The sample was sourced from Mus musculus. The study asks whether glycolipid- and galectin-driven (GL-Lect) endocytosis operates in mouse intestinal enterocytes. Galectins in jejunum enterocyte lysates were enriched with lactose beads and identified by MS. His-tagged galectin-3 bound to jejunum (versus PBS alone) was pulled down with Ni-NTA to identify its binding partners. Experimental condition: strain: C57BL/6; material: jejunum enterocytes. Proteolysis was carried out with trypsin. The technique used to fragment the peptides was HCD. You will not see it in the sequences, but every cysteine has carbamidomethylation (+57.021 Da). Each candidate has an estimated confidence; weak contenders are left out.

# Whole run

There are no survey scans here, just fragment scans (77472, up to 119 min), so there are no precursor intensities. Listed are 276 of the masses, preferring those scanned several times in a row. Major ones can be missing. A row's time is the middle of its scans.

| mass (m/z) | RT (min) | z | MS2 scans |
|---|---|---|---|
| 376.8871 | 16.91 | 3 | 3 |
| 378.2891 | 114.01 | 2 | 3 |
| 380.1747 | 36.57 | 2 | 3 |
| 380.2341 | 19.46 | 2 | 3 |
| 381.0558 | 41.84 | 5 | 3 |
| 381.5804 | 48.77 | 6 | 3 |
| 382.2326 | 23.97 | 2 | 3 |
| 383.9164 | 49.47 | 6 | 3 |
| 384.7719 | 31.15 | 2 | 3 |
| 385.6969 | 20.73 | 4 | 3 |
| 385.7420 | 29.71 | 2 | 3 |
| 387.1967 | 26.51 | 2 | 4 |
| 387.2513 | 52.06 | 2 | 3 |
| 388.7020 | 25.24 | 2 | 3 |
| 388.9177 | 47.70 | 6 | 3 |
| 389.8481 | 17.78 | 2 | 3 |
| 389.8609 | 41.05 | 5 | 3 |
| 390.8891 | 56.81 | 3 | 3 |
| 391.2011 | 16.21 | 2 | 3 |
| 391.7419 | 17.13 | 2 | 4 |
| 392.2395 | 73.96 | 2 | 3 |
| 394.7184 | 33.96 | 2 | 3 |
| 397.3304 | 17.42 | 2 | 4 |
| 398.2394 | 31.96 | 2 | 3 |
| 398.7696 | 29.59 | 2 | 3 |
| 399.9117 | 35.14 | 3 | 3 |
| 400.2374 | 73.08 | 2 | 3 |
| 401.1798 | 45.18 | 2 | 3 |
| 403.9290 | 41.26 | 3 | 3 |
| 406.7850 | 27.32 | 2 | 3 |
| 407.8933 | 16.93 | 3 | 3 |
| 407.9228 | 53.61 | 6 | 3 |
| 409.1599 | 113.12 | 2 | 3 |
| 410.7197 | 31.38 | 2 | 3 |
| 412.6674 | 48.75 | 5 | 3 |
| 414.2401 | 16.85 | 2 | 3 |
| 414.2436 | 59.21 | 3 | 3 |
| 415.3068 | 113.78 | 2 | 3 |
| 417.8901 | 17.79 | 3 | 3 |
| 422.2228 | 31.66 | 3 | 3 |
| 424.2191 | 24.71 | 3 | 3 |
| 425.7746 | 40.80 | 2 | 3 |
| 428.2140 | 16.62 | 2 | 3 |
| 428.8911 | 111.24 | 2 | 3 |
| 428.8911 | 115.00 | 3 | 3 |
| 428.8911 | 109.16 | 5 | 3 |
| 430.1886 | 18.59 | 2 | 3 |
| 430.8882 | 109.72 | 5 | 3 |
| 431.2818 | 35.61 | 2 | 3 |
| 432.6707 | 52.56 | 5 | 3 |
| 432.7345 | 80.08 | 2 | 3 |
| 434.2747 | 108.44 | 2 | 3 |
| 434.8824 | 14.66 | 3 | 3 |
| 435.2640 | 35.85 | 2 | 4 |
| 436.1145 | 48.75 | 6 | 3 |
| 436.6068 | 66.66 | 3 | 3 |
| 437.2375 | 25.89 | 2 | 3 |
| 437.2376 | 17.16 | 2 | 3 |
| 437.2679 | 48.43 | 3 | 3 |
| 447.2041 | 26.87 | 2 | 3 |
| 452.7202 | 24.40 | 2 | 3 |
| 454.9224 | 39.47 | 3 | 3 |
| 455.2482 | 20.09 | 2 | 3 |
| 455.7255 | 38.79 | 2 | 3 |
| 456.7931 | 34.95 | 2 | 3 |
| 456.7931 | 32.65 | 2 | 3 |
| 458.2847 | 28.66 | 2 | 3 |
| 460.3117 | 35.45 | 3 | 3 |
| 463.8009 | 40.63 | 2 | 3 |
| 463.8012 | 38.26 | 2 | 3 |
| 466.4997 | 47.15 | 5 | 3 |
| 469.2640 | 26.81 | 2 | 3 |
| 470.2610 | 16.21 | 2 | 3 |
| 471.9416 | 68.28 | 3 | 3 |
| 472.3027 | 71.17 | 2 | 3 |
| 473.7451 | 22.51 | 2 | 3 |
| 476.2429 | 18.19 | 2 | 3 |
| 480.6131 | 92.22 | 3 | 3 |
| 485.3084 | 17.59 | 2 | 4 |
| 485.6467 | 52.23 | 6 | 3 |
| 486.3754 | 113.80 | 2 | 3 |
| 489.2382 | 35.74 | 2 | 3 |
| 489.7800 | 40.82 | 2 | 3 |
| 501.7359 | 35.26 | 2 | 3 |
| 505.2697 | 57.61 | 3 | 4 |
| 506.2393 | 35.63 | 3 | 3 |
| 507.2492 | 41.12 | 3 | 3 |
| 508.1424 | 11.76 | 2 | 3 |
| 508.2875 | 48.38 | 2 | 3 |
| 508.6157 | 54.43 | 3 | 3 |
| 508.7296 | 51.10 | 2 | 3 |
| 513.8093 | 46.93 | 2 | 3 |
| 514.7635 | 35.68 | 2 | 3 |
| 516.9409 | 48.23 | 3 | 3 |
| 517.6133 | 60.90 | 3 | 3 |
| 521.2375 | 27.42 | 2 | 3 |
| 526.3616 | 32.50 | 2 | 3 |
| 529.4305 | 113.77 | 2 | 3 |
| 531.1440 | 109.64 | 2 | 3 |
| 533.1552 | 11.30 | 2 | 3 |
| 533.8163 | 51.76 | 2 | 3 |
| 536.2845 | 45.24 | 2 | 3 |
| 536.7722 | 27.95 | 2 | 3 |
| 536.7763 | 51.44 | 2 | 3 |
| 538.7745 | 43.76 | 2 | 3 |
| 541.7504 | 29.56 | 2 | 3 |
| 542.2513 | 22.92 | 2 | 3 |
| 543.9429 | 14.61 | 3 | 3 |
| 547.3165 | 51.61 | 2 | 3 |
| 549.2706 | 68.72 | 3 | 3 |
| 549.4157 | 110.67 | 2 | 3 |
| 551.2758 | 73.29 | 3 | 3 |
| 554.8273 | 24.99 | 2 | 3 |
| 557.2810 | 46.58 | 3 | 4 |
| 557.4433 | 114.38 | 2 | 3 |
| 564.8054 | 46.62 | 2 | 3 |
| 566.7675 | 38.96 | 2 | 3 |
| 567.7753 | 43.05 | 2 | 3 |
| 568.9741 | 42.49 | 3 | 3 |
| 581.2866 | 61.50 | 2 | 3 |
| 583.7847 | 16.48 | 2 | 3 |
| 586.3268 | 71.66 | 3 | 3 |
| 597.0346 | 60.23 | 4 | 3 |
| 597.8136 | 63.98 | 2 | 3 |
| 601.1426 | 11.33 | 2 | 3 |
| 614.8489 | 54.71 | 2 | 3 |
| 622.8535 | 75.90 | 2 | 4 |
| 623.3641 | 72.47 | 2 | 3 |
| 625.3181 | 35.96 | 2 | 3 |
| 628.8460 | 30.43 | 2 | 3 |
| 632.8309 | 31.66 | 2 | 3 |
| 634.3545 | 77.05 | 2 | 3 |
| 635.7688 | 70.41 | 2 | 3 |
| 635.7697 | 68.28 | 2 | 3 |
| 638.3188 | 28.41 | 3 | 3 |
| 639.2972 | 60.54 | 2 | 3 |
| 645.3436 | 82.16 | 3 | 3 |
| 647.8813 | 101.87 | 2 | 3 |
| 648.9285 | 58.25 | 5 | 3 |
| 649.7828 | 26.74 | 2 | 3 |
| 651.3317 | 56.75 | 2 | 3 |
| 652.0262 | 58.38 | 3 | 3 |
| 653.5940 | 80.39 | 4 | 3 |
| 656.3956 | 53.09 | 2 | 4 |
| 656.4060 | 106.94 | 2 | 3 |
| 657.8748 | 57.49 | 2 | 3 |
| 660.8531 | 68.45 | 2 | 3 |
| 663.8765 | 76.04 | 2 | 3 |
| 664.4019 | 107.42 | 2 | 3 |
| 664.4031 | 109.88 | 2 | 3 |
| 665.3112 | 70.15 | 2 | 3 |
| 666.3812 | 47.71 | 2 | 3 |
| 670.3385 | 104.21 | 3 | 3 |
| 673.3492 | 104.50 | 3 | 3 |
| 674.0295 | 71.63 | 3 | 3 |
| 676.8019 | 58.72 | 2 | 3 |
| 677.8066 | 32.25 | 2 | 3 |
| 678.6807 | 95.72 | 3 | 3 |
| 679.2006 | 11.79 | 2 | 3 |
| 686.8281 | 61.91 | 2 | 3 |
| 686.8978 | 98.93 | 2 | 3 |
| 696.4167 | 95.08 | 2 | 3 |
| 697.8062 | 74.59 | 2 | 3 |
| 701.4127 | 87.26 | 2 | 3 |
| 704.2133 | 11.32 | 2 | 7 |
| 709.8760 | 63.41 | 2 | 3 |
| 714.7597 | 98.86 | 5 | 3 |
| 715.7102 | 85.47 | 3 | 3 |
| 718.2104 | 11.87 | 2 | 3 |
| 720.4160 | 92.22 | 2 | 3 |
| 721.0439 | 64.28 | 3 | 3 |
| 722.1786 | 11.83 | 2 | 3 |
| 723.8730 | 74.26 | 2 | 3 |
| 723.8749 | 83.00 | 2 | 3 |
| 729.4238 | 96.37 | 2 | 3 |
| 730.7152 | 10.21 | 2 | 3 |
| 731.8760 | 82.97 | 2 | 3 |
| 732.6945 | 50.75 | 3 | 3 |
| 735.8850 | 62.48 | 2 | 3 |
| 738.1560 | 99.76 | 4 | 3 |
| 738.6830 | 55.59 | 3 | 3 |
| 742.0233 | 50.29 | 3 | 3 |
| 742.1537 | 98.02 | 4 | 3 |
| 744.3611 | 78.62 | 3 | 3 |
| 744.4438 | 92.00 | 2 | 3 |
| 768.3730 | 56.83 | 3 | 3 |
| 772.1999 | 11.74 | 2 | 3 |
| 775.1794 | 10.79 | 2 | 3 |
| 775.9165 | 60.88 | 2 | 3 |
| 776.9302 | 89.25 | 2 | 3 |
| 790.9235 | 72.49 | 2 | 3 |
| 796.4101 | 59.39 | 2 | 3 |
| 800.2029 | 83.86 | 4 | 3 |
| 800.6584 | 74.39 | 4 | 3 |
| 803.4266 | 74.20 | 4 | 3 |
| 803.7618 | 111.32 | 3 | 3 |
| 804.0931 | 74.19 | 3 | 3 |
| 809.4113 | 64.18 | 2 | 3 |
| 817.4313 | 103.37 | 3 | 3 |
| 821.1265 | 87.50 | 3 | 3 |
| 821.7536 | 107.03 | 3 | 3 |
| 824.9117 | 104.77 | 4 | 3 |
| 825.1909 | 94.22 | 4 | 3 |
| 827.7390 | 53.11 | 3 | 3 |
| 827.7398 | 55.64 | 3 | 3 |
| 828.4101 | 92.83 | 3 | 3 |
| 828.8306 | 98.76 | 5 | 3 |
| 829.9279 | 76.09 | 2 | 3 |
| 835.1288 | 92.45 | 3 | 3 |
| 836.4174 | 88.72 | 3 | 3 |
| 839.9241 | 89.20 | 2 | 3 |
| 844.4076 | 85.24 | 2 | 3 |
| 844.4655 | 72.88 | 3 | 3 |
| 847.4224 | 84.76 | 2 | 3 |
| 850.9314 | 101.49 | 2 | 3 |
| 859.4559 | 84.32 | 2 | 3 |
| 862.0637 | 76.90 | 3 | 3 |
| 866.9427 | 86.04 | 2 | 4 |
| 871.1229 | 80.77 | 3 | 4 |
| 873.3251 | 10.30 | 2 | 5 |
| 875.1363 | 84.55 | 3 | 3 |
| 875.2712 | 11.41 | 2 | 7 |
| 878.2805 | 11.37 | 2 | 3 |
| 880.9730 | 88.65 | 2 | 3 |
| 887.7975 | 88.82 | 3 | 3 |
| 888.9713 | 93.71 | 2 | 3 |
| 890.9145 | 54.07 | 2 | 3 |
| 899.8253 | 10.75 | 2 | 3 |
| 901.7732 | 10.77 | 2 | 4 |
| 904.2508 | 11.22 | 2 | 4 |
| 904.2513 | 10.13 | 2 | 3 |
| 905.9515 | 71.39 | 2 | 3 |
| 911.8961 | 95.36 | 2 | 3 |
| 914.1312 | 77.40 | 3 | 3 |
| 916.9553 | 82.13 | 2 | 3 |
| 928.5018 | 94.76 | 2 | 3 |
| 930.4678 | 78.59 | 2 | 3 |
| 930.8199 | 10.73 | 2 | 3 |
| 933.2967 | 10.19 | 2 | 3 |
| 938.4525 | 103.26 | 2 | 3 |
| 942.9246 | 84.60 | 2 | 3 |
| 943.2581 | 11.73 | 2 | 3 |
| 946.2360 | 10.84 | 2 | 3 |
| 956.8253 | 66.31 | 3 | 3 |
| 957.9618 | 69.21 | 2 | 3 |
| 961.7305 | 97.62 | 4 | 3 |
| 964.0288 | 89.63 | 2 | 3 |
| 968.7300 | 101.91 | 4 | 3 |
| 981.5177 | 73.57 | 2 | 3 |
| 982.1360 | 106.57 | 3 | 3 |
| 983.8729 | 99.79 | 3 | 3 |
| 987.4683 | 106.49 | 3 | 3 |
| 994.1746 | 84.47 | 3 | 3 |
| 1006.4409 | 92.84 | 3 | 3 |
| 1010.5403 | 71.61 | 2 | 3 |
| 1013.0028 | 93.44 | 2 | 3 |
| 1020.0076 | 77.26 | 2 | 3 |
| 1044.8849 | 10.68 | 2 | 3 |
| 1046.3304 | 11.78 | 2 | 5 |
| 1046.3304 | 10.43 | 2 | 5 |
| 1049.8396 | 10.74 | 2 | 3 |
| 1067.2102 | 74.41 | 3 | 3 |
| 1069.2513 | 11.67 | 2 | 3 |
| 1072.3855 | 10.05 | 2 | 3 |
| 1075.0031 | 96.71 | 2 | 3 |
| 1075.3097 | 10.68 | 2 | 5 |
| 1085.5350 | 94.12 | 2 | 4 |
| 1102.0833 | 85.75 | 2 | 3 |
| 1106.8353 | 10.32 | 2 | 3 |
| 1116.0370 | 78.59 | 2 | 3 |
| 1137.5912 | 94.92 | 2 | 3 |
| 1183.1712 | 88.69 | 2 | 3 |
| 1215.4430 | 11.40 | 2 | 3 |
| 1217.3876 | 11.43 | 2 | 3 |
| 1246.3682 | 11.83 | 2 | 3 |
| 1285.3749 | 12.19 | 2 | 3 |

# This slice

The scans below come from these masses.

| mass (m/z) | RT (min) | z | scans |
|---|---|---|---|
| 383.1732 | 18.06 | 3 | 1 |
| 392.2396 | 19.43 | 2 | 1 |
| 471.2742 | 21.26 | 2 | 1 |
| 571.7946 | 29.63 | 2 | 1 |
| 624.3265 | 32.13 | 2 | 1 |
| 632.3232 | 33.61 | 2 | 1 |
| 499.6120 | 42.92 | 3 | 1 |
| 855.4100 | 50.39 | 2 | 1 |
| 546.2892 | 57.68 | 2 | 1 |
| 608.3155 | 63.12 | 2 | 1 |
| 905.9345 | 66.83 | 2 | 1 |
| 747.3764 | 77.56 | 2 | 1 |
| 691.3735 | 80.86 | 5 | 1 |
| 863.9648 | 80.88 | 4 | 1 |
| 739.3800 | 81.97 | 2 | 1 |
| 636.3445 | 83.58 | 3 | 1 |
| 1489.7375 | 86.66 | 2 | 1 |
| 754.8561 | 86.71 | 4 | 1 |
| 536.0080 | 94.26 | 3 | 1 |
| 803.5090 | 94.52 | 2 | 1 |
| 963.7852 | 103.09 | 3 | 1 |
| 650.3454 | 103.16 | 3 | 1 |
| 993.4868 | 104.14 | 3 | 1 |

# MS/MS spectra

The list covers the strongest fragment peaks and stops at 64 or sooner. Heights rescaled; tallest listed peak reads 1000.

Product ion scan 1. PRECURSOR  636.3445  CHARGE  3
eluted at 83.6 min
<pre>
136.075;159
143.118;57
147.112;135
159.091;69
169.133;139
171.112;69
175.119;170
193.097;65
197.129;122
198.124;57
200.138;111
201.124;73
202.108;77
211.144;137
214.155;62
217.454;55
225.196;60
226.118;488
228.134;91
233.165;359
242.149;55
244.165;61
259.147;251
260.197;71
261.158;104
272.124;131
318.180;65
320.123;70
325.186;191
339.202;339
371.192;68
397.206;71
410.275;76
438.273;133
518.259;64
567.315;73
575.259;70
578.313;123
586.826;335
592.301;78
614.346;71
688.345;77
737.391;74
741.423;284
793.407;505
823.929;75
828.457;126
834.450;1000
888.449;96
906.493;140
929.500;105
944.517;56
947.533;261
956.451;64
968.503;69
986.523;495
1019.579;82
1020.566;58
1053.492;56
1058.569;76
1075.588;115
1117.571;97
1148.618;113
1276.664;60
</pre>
Ion assignments: immonium Y 136.075, y1 147.112, a2 233.165, b2 261.158, internal-GDV 272.124, b3 318.180, internal-FGD 320.123, internal-QEL 371.192, y6++ 397.206, internal-PEYK 518.259, y4 567.315, y6 793.407, y14++ 823.929, b8 888.449, y7 906.493, y8 1019.579, y9 1148.618, y10 1276.664
Proposed peptide: LFGDVVQELLPEYKEK
Assignment confidence: 0.99

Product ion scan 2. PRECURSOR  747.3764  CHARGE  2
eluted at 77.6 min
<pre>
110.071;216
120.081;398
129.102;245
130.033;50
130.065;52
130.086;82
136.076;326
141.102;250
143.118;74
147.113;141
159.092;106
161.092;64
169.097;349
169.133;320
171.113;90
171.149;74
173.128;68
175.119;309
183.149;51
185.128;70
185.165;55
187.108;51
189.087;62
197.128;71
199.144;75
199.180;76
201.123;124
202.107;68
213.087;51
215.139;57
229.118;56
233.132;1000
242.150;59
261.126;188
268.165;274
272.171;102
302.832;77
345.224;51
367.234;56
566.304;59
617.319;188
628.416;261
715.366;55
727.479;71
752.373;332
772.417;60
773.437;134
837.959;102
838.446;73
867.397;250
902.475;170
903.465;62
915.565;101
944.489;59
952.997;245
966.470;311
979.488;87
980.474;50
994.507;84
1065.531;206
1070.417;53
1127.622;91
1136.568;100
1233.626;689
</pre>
Ion assignments: immonium F 120.081, internal-PA-CO 141.102, internal-AV-CO 143.118, internal-PA 169.097, internal-AV 171.113, internal-VV-CO 171.149, y1 175.119, b2-CH4SO 197.128, internal-VV 199.144, a2 233.132, b2 261.126, internal-PAV 268.165, y2 272.171, internal-PAVV 367.234, y4 566.304, y11++ 617.319, y6 752.373, y7 867.397, y8 966.470, y9 1065.531, y10 1136.568, y11 1233.626
Proposed peptide: M(ox)IPAVVDGEFFPR
Assignment confidence: 0.99

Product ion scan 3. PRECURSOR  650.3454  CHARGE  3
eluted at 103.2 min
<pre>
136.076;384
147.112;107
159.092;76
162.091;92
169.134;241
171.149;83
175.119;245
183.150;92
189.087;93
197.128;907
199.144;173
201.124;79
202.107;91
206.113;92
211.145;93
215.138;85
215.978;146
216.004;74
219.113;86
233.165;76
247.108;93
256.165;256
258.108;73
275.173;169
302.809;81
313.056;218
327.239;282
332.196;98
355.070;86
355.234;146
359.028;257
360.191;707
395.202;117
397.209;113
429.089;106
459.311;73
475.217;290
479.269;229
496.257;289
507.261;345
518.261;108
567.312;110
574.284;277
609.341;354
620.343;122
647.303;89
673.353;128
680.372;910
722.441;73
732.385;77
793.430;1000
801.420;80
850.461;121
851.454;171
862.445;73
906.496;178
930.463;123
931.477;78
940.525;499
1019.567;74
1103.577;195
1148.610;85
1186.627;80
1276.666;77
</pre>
Compared with scan 1, this peptide measures about 42.00 Da heavier. Shared peaks include that scan's y1, y4, y6++, y7, y8, y9 and y10. Shifted by that mass: scan 1's b3 to 360.191, b8 to 930.463.
Ion assignments: immonium Y 136.076, y1 147.112, a2 275.173, a3 332.196, b3 360.191, y6++ 397.209, b4 475.217, internal-PEYK 518.261, y4 567.312, b5 574.284, internal-PEYKE 647.303, b6 673.353, b7 801.420, y7 906.496, b8 930.463, y8 1019.567, y9 1148.610, y10 1276.666
Proposed peptide: (ac)-LFGDVVQELLPEYKEK
Assignment confidence: 0.90

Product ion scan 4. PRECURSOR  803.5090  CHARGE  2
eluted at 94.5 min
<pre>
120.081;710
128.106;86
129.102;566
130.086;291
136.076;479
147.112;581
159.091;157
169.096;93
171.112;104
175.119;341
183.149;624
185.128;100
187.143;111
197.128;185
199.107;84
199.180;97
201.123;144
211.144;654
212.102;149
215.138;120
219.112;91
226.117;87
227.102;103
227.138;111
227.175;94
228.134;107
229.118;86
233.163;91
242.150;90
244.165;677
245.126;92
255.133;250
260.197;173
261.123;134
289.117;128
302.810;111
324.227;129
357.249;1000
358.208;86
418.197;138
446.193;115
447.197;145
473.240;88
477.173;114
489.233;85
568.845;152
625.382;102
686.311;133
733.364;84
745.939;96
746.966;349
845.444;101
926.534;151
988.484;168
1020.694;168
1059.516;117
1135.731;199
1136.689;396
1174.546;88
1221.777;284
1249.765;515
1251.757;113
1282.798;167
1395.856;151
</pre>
Ion assignments: immonium F 120.081, y1-H2O 129.102, y1-NH3 130.086, y1 147.112, a2 183.149, internal-AI 185.128, internal-LI-CO 199.180, b2 211.144, internal-LI 227.175, y2 260.197, b3 324.227, y3 357.249, internal-PLFD 473.240, b10++ 568.845, b11++ 625.382, y13++ 746.966, y9 1020.694, b10 1136.689, a11 1221.777, b11 1249.765, y11 1282.798, y12 1395.856
Proposed peptide: LPLFDAIRPLIPLK
Assignment confidence: 0.99

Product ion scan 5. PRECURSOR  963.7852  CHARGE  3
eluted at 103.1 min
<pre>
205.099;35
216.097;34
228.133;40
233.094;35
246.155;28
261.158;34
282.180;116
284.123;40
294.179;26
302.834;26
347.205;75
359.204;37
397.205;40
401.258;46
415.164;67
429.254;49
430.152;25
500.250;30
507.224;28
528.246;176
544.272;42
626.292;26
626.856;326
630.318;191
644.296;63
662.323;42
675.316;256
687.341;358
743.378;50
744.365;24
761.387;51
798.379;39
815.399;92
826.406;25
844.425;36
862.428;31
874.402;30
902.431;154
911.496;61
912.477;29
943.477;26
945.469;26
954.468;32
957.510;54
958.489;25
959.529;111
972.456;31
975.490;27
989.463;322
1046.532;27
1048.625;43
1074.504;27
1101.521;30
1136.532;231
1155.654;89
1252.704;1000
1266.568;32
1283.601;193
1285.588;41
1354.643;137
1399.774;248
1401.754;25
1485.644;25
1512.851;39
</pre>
Ion assignments: a2 205.099, internal-QS 216.097, b2 233.094, y2 246.155, internal-PGE 284.123, y3 347.205, y6 630.318, b6 662.323, y7 687.341, b7-H2O 743.378, b7-NH3 744.365, b7 761.387, y8-NH3 798.379, y8 815.399, b8-H2O 844.425, b8 862.428, y9 902.431, b9-H2O 957.510, b9-NH3 958.489, y10 989.463, y11 1136.532, y12-NH3 1266.568, y12 1283.601, y13 1354.643
Proposed peptide: TMTQSLVTLAEDNMAFFSSQGPGETAR
Assignment confidence: 0.99
Further peaks fit a co-eluting peptide: MDPALFPPVPLFSGVPSR, charge 2, m/z 964.01; its peaks: y3 359.204, b4 415.164, b5 528.246, b6 675.316, y9 959.529, y11 1155.654, y12 1252.704, y13 1399.774, y14 1512.851

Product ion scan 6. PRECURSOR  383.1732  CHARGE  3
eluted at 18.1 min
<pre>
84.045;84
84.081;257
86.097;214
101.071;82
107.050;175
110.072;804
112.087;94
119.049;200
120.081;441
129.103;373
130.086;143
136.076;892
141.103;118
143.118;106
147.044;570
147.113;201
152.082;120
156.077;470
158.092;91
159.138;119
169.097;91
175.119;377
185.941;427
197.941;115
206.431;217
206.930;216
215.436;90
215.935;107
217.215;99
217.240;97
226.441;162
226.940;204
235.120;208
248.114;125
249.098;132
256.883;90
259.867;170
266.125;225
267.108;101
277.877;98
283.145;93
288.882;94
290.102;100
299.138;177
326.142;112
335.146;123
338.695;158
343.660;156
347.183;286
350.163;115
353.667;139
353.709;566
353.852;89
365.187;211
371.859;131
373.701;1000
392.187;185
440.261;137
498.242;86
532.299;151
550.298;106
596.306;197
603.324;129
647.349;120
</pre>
Ion assignments: -
Proposed peptide: no confident match

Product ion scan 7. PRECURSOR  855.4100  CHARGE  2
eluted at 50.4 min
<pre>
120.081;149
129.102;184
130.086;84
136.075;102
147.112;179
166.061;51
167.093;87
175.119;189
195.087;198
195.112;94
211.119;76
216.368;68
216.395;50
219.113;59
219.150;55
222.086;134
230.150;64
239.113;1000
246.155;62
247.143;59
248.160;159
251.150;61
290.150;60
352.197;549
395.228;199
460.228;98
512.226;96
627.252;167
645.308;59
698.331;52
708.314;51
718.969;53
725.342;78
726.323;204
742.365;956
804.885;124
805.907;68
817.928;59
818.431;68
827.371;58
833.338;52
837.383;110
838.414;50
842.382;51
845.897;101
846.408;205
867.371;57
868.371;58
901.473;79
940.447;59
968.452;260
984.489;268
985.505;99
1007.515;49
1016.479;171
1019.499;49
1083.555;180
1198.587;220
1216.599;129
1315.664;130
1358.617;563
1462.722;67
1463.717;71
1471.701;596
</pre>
Ion assignments: y1 175.119, a2 211.119, b2 239.113, internal-HL 251.150, b3 352.197, y4 460.228, b4 512.226, b5 627.252, y6 645.308, a6 698.331, b6-H2O 708.314, y7-NH3 725.342, b6 726.323, y7 742.365, y14++ 804.885, y8-NH3 838.414, precursor-H2O++ 846.408, a8 940.447, b8 968.452, y9 984.489, y10 1083.555, y11 1198.587, y12 1358.617, y13 1471.701
Proposed peptide: THLCDVEIPGQGPMR
Assignment confidence: 0.99

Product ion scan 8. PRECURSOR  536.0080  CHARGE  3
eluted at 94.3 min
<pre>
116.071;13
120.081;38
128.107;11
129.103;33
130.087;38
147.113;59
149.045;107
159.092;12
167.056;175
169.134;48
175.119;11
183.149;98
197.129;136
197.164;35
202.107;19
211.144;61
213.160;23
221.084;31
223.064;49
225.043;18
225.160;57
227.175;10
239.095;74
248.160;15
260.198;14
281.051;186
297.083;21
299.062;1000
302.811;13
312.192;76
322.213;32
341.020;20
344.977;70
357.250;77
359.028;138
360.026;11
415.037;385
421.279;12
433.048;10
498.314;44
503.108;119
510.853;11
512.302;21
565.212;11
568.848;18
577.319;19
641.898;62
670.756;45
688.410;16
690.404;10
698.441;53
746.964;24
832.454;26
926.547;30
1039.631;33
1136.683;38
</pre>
Same neutral mass as scan 4, in a different charge state and at about the same time. The peaks in common include scan 4's b2, b10, b10++, y1, y2, y3 and y13++.
Ion assignments: immonium F 120.081, y1-H2O 129.103, y1-NH3 130.087, y1 147.113, a2 183.149, b2 211.144, y2 260.198, y3 357.250, y13+++ 498.314, y9++ 510.853, b9++ 512.302, b10++ 568.848, y11++ 641.898, y12++ 698.441, y13++ 746.964, b8 926.547, b10 1136.683
Proposed peptide: LPLFDAIRPLIPLK
Assignment confidence: 0.99

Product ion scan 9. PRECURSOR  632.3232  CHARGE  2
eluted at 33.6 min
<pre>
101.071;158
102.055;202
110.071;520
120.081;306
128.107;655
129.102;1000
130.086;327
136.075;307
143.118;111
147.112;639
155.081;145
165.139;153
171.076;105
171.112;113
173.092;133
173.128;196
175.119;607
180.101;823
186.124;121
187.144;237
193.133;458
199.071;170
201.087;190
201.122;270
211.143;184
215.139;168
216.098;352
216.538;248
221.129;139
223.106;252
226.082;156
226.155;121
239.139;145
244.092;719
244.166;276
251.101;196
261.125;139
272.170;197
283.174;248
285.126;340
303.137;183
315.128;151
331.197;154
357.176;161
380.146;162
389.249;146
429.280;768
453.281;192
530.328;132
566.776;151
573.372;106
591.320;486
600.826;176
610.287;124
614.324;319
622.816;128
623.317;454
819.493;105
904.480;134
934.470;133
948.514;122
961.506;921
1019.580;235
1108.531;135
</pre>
Ion assignments: a1 128.107, y1-H2O 129.102, y1-NH3 130.086, immonium Y 136.075, y1 147.112, b2-CH4SO 239.139, internal-PGK 283.174, b2-H2O 285.126, b2 303.137, y4 429.280, y5 530.328, precursor-H2O++ 623.317, y8 904.480, y9 961.506
Proposed peptide: (ac)-IM(ox)GPNYTPGKK
Assignment confidence: 0.99

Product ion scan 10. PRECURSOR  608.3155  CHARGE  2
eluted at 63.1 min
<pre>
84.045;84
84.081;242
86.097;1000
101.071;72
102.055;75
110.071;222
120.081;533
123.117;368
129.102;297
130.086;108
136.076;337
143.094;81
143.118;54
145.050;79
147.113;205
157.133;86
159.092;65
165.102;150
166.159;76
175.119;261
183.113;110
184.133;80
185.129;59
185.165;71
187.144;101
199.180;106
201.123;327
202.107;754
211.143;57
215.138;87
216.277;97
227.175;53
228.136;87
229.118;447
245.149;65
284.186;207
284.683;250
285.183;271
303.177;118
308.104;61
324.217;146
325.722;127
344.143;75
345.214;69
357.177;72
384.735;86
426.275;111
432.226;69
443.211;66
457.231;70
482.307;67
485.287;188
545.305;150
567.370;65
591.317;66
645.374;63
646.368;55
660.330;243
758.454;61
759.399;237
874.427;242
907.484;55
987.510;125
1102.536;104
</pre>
Ion assignments: immonium E-H2O 84.045, immonium L/I 86.097, immonium Q 101.071, immonium E 102.055, y1 175.119, a2 201.123, b2 229.118, y2 303.177, internal-DLD 344.143, internal-DLDV 443.211, b4 457.231, y4 545.305, y5 660.330, y6 759.399, y7 874.427, y8 987.510, y9 1102.536
Proposed peptide: IDLDVDIEQR
Assignment confidence: 0.99
Further peaks fit a co-eluting peptide: LNEVLYPPLR, charge 2, m/z 607.35; its peaks: b2 228.136, b3 357.177, y4 482.307, y5 645.374, y6 758.454

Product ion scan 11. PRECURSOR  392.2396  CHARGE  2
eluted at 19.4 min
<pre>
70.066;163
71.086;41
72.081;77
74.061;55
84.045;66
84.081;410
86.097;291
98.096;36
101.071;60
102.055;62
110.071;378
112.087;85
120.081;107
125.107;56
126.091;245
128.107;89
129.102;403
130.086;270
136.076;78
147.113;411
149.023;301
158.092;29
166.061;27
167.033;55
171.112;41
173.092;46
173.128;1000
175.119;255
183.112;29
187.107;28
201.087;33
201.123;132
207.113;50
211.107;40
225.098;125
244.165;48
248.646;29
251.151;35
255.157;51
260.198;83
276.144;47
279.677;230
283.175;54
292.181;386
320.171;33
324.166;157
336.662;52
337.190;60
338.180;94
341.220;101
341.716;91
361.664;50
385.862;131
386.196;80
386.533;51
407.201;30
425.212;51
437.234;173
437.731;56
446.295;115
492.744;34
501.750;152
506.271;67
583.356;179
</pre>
Ion assignments: immonium V 72.081, a1 74.061, immonium K-NH3 84.081, immonium L/I 86.097, immonium H 110.071, y1-H2O 129.102, y1-NH3 130.086, y1 147.113, a2 173.128, b2-H2O 183.112, internal-SV 187.107, b2 201.123, internal-HS 225.098, y2 260.198, y5-H2O++ 283.175, y5++ 292.181, b3-H2O 320.171, internal-VHS 324.166, b3 338.180, y6++ 341.716, b4-H2O 407.201, b4 425.212, y4 446.295, b5-H2O 506.271, y5 583.356
Proposed peptide: TVHSVIK
Assignment confidence: 0.99

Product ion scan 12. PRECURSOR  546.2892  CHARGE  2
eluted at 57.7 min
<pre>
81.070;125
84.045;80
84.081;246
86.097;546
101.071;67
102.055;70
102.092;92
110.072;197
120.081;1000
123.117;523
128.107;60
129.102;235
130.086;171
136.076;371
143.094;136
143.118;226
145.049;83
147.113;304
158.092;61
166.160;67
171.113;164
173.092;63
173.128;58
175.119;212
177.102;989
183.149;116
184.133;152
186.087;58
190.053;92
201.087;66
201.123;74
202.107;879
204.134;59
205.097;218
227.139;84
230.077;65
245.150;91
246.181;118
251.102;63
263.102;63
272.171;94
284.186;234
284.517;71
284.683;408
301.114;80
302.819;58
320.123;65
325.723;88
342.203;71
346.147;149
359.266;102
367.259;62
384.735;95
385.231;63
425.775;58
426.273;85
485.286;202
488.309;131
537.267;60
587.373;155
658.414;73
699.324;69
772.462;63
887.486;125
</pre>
Ion assignments: immonium E-H2O 84.045, immonium K-NH3 84.081, immonium L/I 86.097, immonium E 102.055, immonium F 120.081, y1-H2O 129.102, y1-NH3 130.086, y1 147.113, a2 177.102, b2 205.097, y2 246.181, internal-DNA 301.114, b3 320.123, internal-VEL 342.203, y3 359.266, y4 488.309, y5 587.373, y6 658.414, y7 772.462, y8 887.486
Proposed peptide: GFDNAVELVK
Assignment confidence: 0.99

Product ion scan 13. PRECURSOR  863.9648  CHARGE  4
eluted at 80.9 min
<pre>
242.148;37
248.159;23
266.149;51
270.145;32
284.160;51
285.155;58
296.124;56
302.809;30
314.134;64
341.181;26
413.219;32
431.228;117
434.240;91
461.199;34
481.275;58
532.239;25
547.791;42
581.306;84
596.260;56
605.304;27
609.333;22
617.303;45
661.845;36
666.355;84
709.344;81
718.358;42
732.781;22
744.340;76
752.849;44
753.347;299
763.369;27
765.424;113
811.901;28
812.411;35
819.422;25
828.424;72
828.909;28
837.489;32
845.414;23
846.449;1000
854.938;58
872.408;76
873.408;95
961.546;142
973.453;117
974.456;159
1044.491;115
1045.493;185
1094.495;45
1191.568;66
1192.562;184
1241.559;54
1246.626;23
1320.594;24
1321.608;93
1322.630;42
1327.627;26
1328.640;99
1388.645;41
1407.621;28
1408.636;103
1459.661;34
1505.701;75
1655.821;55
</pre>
Ion assignments: y9++ 481.275, b9++ 547.791, y5 609.333, b11++ 661.845, y6 666.355, y7 765.424, y9 961.546, b14 1655.821
Proposed peptide: QRPIHLSFDIDAFDPKLAPATGTPVVGGLTYR
Assignment confidence: 0.90
Further peaks fit a co-eluting peptide: GYPSEFATYLNFCR, charge 2, m/z 862.89; its peaks: y4 596.260, y5 709.344, y6 872.408, y7 973.453, y8 1044.491, y10 1320.594

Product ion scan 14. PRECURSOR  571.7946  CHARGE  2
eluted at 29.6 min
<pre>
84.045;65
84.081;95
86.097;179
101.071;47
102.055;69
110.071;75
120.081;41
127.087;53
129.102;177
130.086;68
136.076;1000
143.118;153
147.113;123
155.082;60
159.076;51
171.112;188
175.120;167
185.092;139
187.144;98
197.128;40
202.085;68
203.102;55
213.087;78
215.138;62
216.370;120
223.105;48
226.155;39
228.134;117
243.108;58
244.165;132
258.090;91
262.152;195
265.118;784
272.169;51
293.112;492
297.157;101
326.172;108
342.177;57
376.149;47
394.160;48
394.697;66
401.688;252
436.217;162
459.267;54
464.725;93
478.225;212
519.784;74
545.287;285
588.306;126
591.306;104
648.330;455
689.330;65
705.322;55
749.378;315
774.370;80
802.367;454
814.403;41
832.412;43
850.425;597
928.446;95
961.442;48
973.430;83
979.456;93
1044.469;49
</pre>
Ion assignments: immonium E-H2O 84.045, immonium L/I 86.097, immonium E 102.055, y1 175.120, a2 187.144, b2-H2O 197.128, b2 215.138, a3 244.165, y9++ 436.217, y5 459.267, y10++ 464.725, y6 588.306, y8 774.370, y10 928.446
Proposed peptide: LTGPGEEAAAAR
Assignment confidence: 0.90
Further peaks fit a co-eluting peptide: YETTGLSESR, charge 2, m/z 571.77; its peaks: y2 262.152, b2 293.112, b3 394.160, y4 478.225, y5 591.306, y6 648.330, y7 749.378, y8 850.425

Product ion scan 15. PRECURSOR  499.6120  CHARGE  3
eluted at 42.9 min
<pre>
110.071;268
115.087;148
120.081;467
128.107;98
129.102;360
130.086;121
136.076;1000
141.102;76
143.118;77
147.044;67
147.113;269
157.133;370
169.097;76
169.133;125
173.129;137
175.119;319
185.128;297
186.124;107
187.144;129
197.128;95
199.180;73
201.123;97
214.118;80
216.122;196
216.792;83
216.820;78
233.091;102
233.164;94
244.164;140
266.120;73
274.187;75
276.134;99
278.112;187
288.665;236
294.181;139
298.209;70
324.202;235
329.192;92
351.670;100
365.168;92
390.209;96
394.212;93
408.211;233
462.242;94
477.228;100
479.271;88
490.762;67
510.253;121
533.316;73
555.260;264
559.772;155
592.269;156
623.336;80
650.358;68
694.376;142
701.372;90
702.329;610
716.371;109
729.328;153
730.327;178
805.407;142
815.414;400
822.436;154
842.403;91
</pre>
Ion assignments: immonium H 110.071, immonium F 120.081, y1-H2O 129.102, y1-NH3 130.086, y1 147.113, b5++ 288.665, y2 294.181, b6-H2O++ 329.192, b4-NH3 462.242, b4 479.271, y4 510.253, y5 623.336, y6 694.376, y7-NH3 805.407, y7 822.436
Proposed peptide: KHVNPVQALSEFK
Assignment confidence: 0.99

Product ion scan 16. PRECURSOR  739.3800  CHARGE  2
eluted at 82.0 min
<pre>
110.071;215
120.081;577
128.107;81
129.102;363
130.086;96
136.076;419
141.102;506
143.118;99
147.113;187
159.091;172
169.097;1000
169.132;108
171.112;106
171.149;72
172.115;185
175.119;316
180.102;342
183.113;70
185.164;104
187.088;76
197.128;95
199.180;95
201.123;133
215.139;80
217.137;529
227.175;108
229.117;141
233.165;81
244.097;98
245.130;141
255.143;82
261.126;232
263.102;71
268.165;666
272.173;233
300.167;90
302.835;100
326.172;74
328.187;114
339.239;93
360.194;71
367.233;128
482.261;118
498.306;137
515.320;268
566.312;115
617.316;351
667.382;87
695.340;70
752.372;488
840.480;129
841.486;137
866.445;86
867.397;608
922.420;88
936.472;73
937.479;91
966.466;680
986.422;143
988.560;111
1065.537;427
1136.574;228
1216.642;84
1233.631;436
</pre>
Against scan 2, the neutral mass is about 15.99 Da lighter. Recurring here: scan 2's y4, y6, y7, y8, y9, y10, y11 and y11++. Shifted by that mass: scan 2's b2 to 245.130.
Ion assignments: immonium F 120.081, y1 175.119, a2 217.137, b2 245.130, y2-NH3 255.143, internal-PAV 268.165, y2 272.173, internal-PAVV 367.233, internal-PAVVD 482.261, y4 566.312, y11++ 617.316, y6 752.372, y7 867.397, y8 966.466, y9 1065.537, y10 1136.574, y11 1233.631
Proposed peptide: MIPAVVDGEFFPR
Assignment confidence: 0.99

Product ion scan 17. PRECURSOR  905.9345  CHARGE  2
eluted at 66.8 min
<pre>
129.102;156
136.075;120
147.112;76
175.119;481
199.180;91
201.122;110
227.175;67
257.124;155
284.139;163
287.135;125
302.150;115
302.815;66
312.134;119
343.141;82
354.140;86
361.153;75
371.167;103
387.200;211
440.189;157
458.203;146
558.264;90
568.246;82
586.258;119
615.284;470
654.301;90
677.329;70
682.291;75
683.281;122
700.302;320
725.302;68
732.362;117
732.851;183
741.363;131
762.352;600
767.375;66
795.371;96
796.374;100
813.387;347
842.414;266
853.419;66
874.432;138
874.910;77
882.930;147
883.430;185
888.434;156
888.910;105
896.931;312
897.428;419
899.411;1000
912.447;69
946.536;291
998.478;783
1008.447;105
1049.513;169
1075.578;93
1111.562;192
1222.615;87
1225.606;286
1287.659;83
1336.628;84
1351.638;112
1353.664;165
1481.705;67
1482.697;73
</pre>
Ion assignments: immonium Y 136.075, y1 175.119, b2 201.122, b3-H2O 343.141, b3 361.153, precursor-H2O++ 896.931, precursor-NH3++ 897.428, y8 946.536, y9 1075.578, y10 1222.615, y11-CH4SO 1287.659
Proposed peptide: VTCVEM(ox)EPLAEYVVR
Assignment confidence: 0.75

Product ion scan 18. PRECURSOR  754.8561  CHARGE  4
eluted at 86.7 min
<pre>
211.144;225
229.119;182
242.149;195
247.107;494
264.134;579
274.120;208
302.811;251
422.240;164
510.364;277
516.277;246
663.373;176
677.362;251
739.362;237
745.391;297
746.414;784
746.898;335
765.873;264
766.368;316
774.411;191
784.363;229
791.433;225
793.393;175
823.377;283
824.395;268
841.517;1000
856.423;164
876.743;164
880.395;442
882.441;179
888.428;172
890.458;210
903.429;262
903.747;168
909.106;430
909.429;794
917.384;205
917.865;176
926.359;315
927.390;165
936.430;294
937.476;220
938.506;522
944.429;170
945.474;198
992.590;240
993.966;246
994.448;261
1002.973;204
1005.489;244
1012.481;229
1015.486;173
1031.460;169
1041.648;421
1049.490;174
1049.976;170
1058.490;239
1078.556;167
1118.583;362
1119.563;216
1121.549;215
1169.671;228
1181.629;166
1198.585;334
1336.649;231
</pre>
Ion assignments: a2 264.134, b2-H2O 274.120, y3 422.240, y5 663.373, y13++ 765.873, y13++ 13C 766.368, y6-NH3 774.411, b7-H2O 784.363, y6 791.433, y14++ 823.377, y15++ 880.395, y7 938.506, y16++ 944.429, y17++ 993.966, b9-H2O 1012.481, y18-H2O++ 1049.490, y18-NH3++ 1049.976, y18++ 1058.490
Proposed peptide: QYPPSTQVEVQNDGAESPIFQQLFQK and a calcium ion in place of two protons (+37.947 Da), position not fixed by the fragments
Assignment confidence: 0.40

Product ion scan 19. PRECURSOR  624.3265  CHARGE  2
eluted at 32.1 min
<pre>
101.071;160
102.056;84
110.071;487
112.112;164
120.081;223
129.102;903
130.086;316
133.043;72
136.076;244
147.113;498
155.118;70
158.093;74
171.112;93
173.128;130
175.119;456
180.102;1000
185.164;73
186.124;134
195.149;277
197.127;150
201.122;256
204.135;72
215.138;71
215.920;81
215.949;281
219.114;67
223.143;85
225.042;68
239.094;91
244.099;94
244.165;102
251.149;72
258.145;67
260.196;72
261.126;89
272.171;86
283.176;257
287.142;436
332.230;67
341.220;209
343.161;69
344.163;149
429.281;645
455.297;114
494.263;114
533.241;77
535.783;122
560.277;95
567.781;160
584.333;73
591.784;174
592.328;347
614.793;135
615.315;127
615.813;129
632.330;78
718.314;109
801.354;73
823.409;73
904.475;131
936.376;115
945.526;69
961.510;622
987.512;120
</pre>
Against scan 9, this peptide measures about 15.99 Da lighter. Shared peaks include that scan's y1, y4, y8 and y9. Moved by the same mass: that scan's b2 to 287.142.
Ion assignments: y1-H2O 129.102, y1-NH3 130.086, immonium Y 136.076, y1 147.113, internal-PGK 283.176, b2 287.142, y3 332.230, b3 344.163, y4 429.281, precursor-H2O++ 615.315, precursor-NH3++ 615.813, b6 718.314, b7-H2O 801.354, y8 904.475, y9 961.510
Proposed peptide: (ac)-IMGPNYTPGKK
Assignment confidence: 0.99

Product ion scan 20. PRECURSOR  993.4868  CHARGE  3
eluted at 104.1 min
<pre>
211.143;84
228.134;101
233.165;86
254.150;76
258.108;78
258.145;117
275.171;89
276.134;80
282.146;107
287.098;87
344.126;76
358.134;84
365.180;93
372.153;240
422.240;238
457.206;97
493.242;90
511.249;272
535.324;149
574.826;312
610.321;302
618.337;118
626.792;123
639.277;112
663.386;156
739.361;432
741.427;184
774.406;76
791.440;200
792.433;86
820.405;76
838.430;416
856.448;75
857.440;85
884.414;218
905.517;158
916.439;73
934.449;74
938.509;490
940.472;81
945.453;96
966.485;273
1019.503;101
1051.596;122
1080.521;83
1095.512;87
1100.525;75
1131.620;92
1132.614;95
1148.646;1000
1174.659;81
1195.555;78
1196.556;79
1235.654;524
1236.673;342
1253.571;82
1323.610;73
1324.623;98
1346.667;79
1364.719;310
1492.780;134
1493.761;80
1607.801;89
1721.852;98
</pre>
Ion assignments: internal-PI 211.143, internal-QV 228.134, internal-GAE 258.108, y2-NH3 258.145, y2 275.171, internal-FQ 276.134, internal-PPS 282.146, internal-NDG 287.098, internal-QND 358.134, b3-NH3 372.153, y3 422.240, internal-VQND 457.206, internal-PPSTQ 511.249, y4 535.324, y9++ 574.826, internal-PPSTQV 610.321, y10++ 618.337, y5 663.386, y6 791.440, b8-NH3 884.414, y7 938.509, y17-NH3++ 966.485, y8 1051.596, y9-NH3 1131.620, y9 1148.646, y11 1364.719, y13 1492.780, y14 1607.801, y15 1721.852
Proposed peptide: QYPPSTQVEVQNDGAESPIFQQLFQK
Assignment confidence: 0.99

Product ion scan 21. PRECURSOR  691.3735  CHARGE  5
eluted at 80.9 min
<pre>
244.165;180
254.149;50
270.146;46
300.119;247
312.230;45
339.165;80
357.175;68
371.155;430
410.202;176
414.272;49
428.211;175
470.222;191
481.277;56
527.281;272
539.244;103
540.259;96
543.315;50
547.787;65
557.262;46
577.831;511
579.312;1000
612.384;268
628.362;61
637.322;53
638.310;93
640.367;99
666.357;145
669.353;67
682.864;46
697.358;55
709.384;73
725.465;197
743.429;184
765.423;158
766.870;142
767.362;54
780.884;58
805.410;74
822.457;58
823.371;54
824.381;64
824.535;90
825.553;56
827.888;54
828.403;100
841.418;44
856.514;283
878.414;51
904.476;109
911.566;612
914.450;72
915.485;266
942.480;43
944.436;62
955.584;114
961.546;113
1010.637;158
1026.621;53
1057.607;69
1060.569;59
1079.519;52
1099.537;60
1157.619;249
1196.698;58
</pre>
Same neutral mass as scan 13, in a different charge state and at about the same time. The peaks in common include scan 13's b9++, y6, y7, y9 and y9++.
Ion assignments: y9++ 481.277, b9++ 547.787, y6 666.357, b12++ 697.358, y7 765.423, b14++ 828.403, y9 961.546
Proposed peptide: QRPIHLSFDIDAFDPKLAPATGTPVVGGLTYR
Assignment confidence: 0.60

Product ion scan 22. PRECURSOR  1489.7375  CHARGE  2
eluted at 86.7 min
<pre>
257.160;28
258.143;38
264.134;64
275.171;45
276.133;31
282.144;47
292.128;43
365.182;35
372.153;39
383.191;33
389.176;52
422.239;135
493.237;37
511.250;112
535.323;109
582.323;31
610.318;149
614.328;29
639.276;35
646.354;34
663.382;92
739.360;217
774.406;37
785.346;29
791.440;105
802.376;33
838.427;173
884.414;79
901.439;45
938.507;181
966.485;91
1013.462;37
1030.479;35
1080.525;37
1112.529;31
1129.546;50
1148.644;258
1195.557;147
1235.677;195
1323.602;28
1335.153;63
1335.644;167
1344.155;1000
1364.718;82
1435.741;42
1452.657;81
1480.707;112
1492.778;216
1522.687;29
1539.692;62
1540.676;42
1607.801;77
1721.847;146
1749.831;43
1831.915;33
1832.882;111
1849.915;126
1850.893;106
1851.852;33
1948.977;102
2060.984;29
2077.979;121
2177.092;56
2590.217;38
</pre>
Same neutral mass as scan 20, at another charge, but 17 min earlier. The peaks in common include that scan's y5, y6, y7, y9, y11, y13, y14 and y15.
Ion assignments: y2-H2O 257.160, y2-NH3 258.143, a2 264.134, y2 275.171, internal-FQ 276.133, internal-PPS 282.144, b2 292.128, b3-NH3 372.153, internal-PPST 383.191, b3 389.176, y3 422.239, internal-PPSTQ 511.250, y4 535.323, internal-PPSTQV 610.318, internal-PIFQQ 614.328, y5-NH3 646.354, y5 663.382, y6-NH3 774.406, b7-NH3 785.346, y6 791.440, b7 802.376, b8-NH3 884.414, b8 901.439, y7 938.507, y17-NH3++ 966.485, b9-NH3 1013.462, b9 1030.479, y19-NH3++ 1080.525, b10-NH3 1112.529, b10 1129.546, y9 1148.644, y10 1235.677, y24-H2O++ 1335.153, y24-NH3++ 1335.644, y24++ 1344.155, y11 1364.718, y13 1492.778, y14 1607.801, y15 1721.847, y16-NH3 1832.882, y16 1849.915, y17 1948.977, y18-NH3 2060.984, y19 2177.092
Proposed peptide: QYPPSTQVEVQNDGAESPIFQQLFQK
Assignment confidence: 0.99

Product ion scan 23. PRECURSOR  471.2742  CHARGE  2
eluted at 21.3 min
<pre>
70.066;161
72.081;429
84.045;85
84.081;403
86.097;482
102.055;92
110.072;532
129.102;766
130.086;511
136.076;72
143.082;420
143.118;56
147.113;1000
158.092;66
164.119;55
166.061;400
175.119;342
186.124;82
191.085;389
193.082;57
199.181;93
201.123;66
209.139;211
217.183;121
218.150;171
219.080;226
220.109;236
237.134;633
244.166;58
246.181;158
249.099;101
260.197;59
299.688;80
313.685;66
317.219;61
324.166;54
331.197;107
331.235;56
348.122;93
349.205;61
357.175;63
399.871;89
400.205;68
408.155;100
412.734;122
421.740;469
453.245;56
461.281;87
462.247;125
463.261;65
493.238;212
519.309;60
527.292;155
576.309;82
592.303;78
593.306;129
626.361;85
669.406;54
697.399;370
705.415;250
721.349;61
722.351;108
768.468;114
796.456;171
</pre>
Ion assignments: immonium V 72.081, immonium K-NH3 84.081, immonium L/I 86.097, immonium H 110.072, y1-H2O 129.102, y1-NH3 130.086, y1 147.113, y2-NH3 201.123, a2 209.139, y2 218.150, b2 237.134, b3 324.166, y3 331.235, y8-H2O++ 412.734, y8++ 421.740, y5 519.309, b6-H2O 593.306, y7 705.415
Proposed peptide: VHSVSTLAK
Assignment confidence: 0.99

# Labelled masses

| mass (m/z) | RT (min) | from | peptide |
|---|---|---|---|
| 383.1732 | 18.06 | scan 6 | not assigned |
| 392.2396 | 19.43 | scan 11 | TVHSVIK |
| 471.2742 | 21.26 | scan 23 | VHSVSTLAK |
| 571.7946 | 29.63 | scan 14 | LTGPGEEAAAAR |
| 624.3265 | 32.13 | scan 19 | (ac)-IMGPNYTPGKK |
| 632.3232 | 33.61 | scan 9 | (ac)-IM(ox)GPNYTPGKK |
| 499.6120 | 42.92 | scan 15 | KHVNPVQALSEFK |
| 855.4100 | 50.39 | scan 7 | THLCDVEIPGQGPMR |
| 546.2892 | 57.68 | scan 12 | GFDNAVELVK |
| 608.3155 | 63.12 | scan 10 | IDLDVDIEQR |
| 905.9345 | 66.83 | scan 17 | VTCVEM(ox)EPLAEYVVR (uncertain) |
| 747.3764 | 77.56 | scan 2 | M(ox)IPAVVDGEFFPR |
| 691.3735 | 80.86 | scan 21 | QRPIHLSFDIDAFDPKLAPATGTPVVGGLTYR (uncertain) |
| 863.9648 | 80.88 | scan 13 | QRPIHLSFDIDAFDPKLAPATGTPVVGGLTYR |
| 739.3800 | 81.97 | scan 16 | MIPAVVDGEFFPR |
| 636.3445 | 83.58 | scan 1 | LFGDVVQELLPEYKEK |
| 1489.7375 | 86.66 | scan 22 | QYPPSTQVEVQNDGAESPIFQQLFQK |
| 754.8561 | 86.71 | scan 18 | QYPPSTQVEVQNDGAESPIFQQLFQK with a calcium ion in place of two protons (+37.947 Da); the site is not settled (only a guess) |
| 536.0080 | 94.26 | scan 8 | LPLFDAIRPLIPLK |
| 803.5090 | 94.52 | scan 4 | LPLFDAIRPLIPLK |
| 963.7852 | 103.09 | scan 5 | TMTQSLVTLAEDNMAFFSSQGPGETAR |
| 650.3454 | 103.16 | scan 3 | (ac)-LFGDVVQELLPEYKEK |
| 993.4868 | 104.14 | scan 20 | QYPPSTQVEVQNDGAESPIFQQLFQK |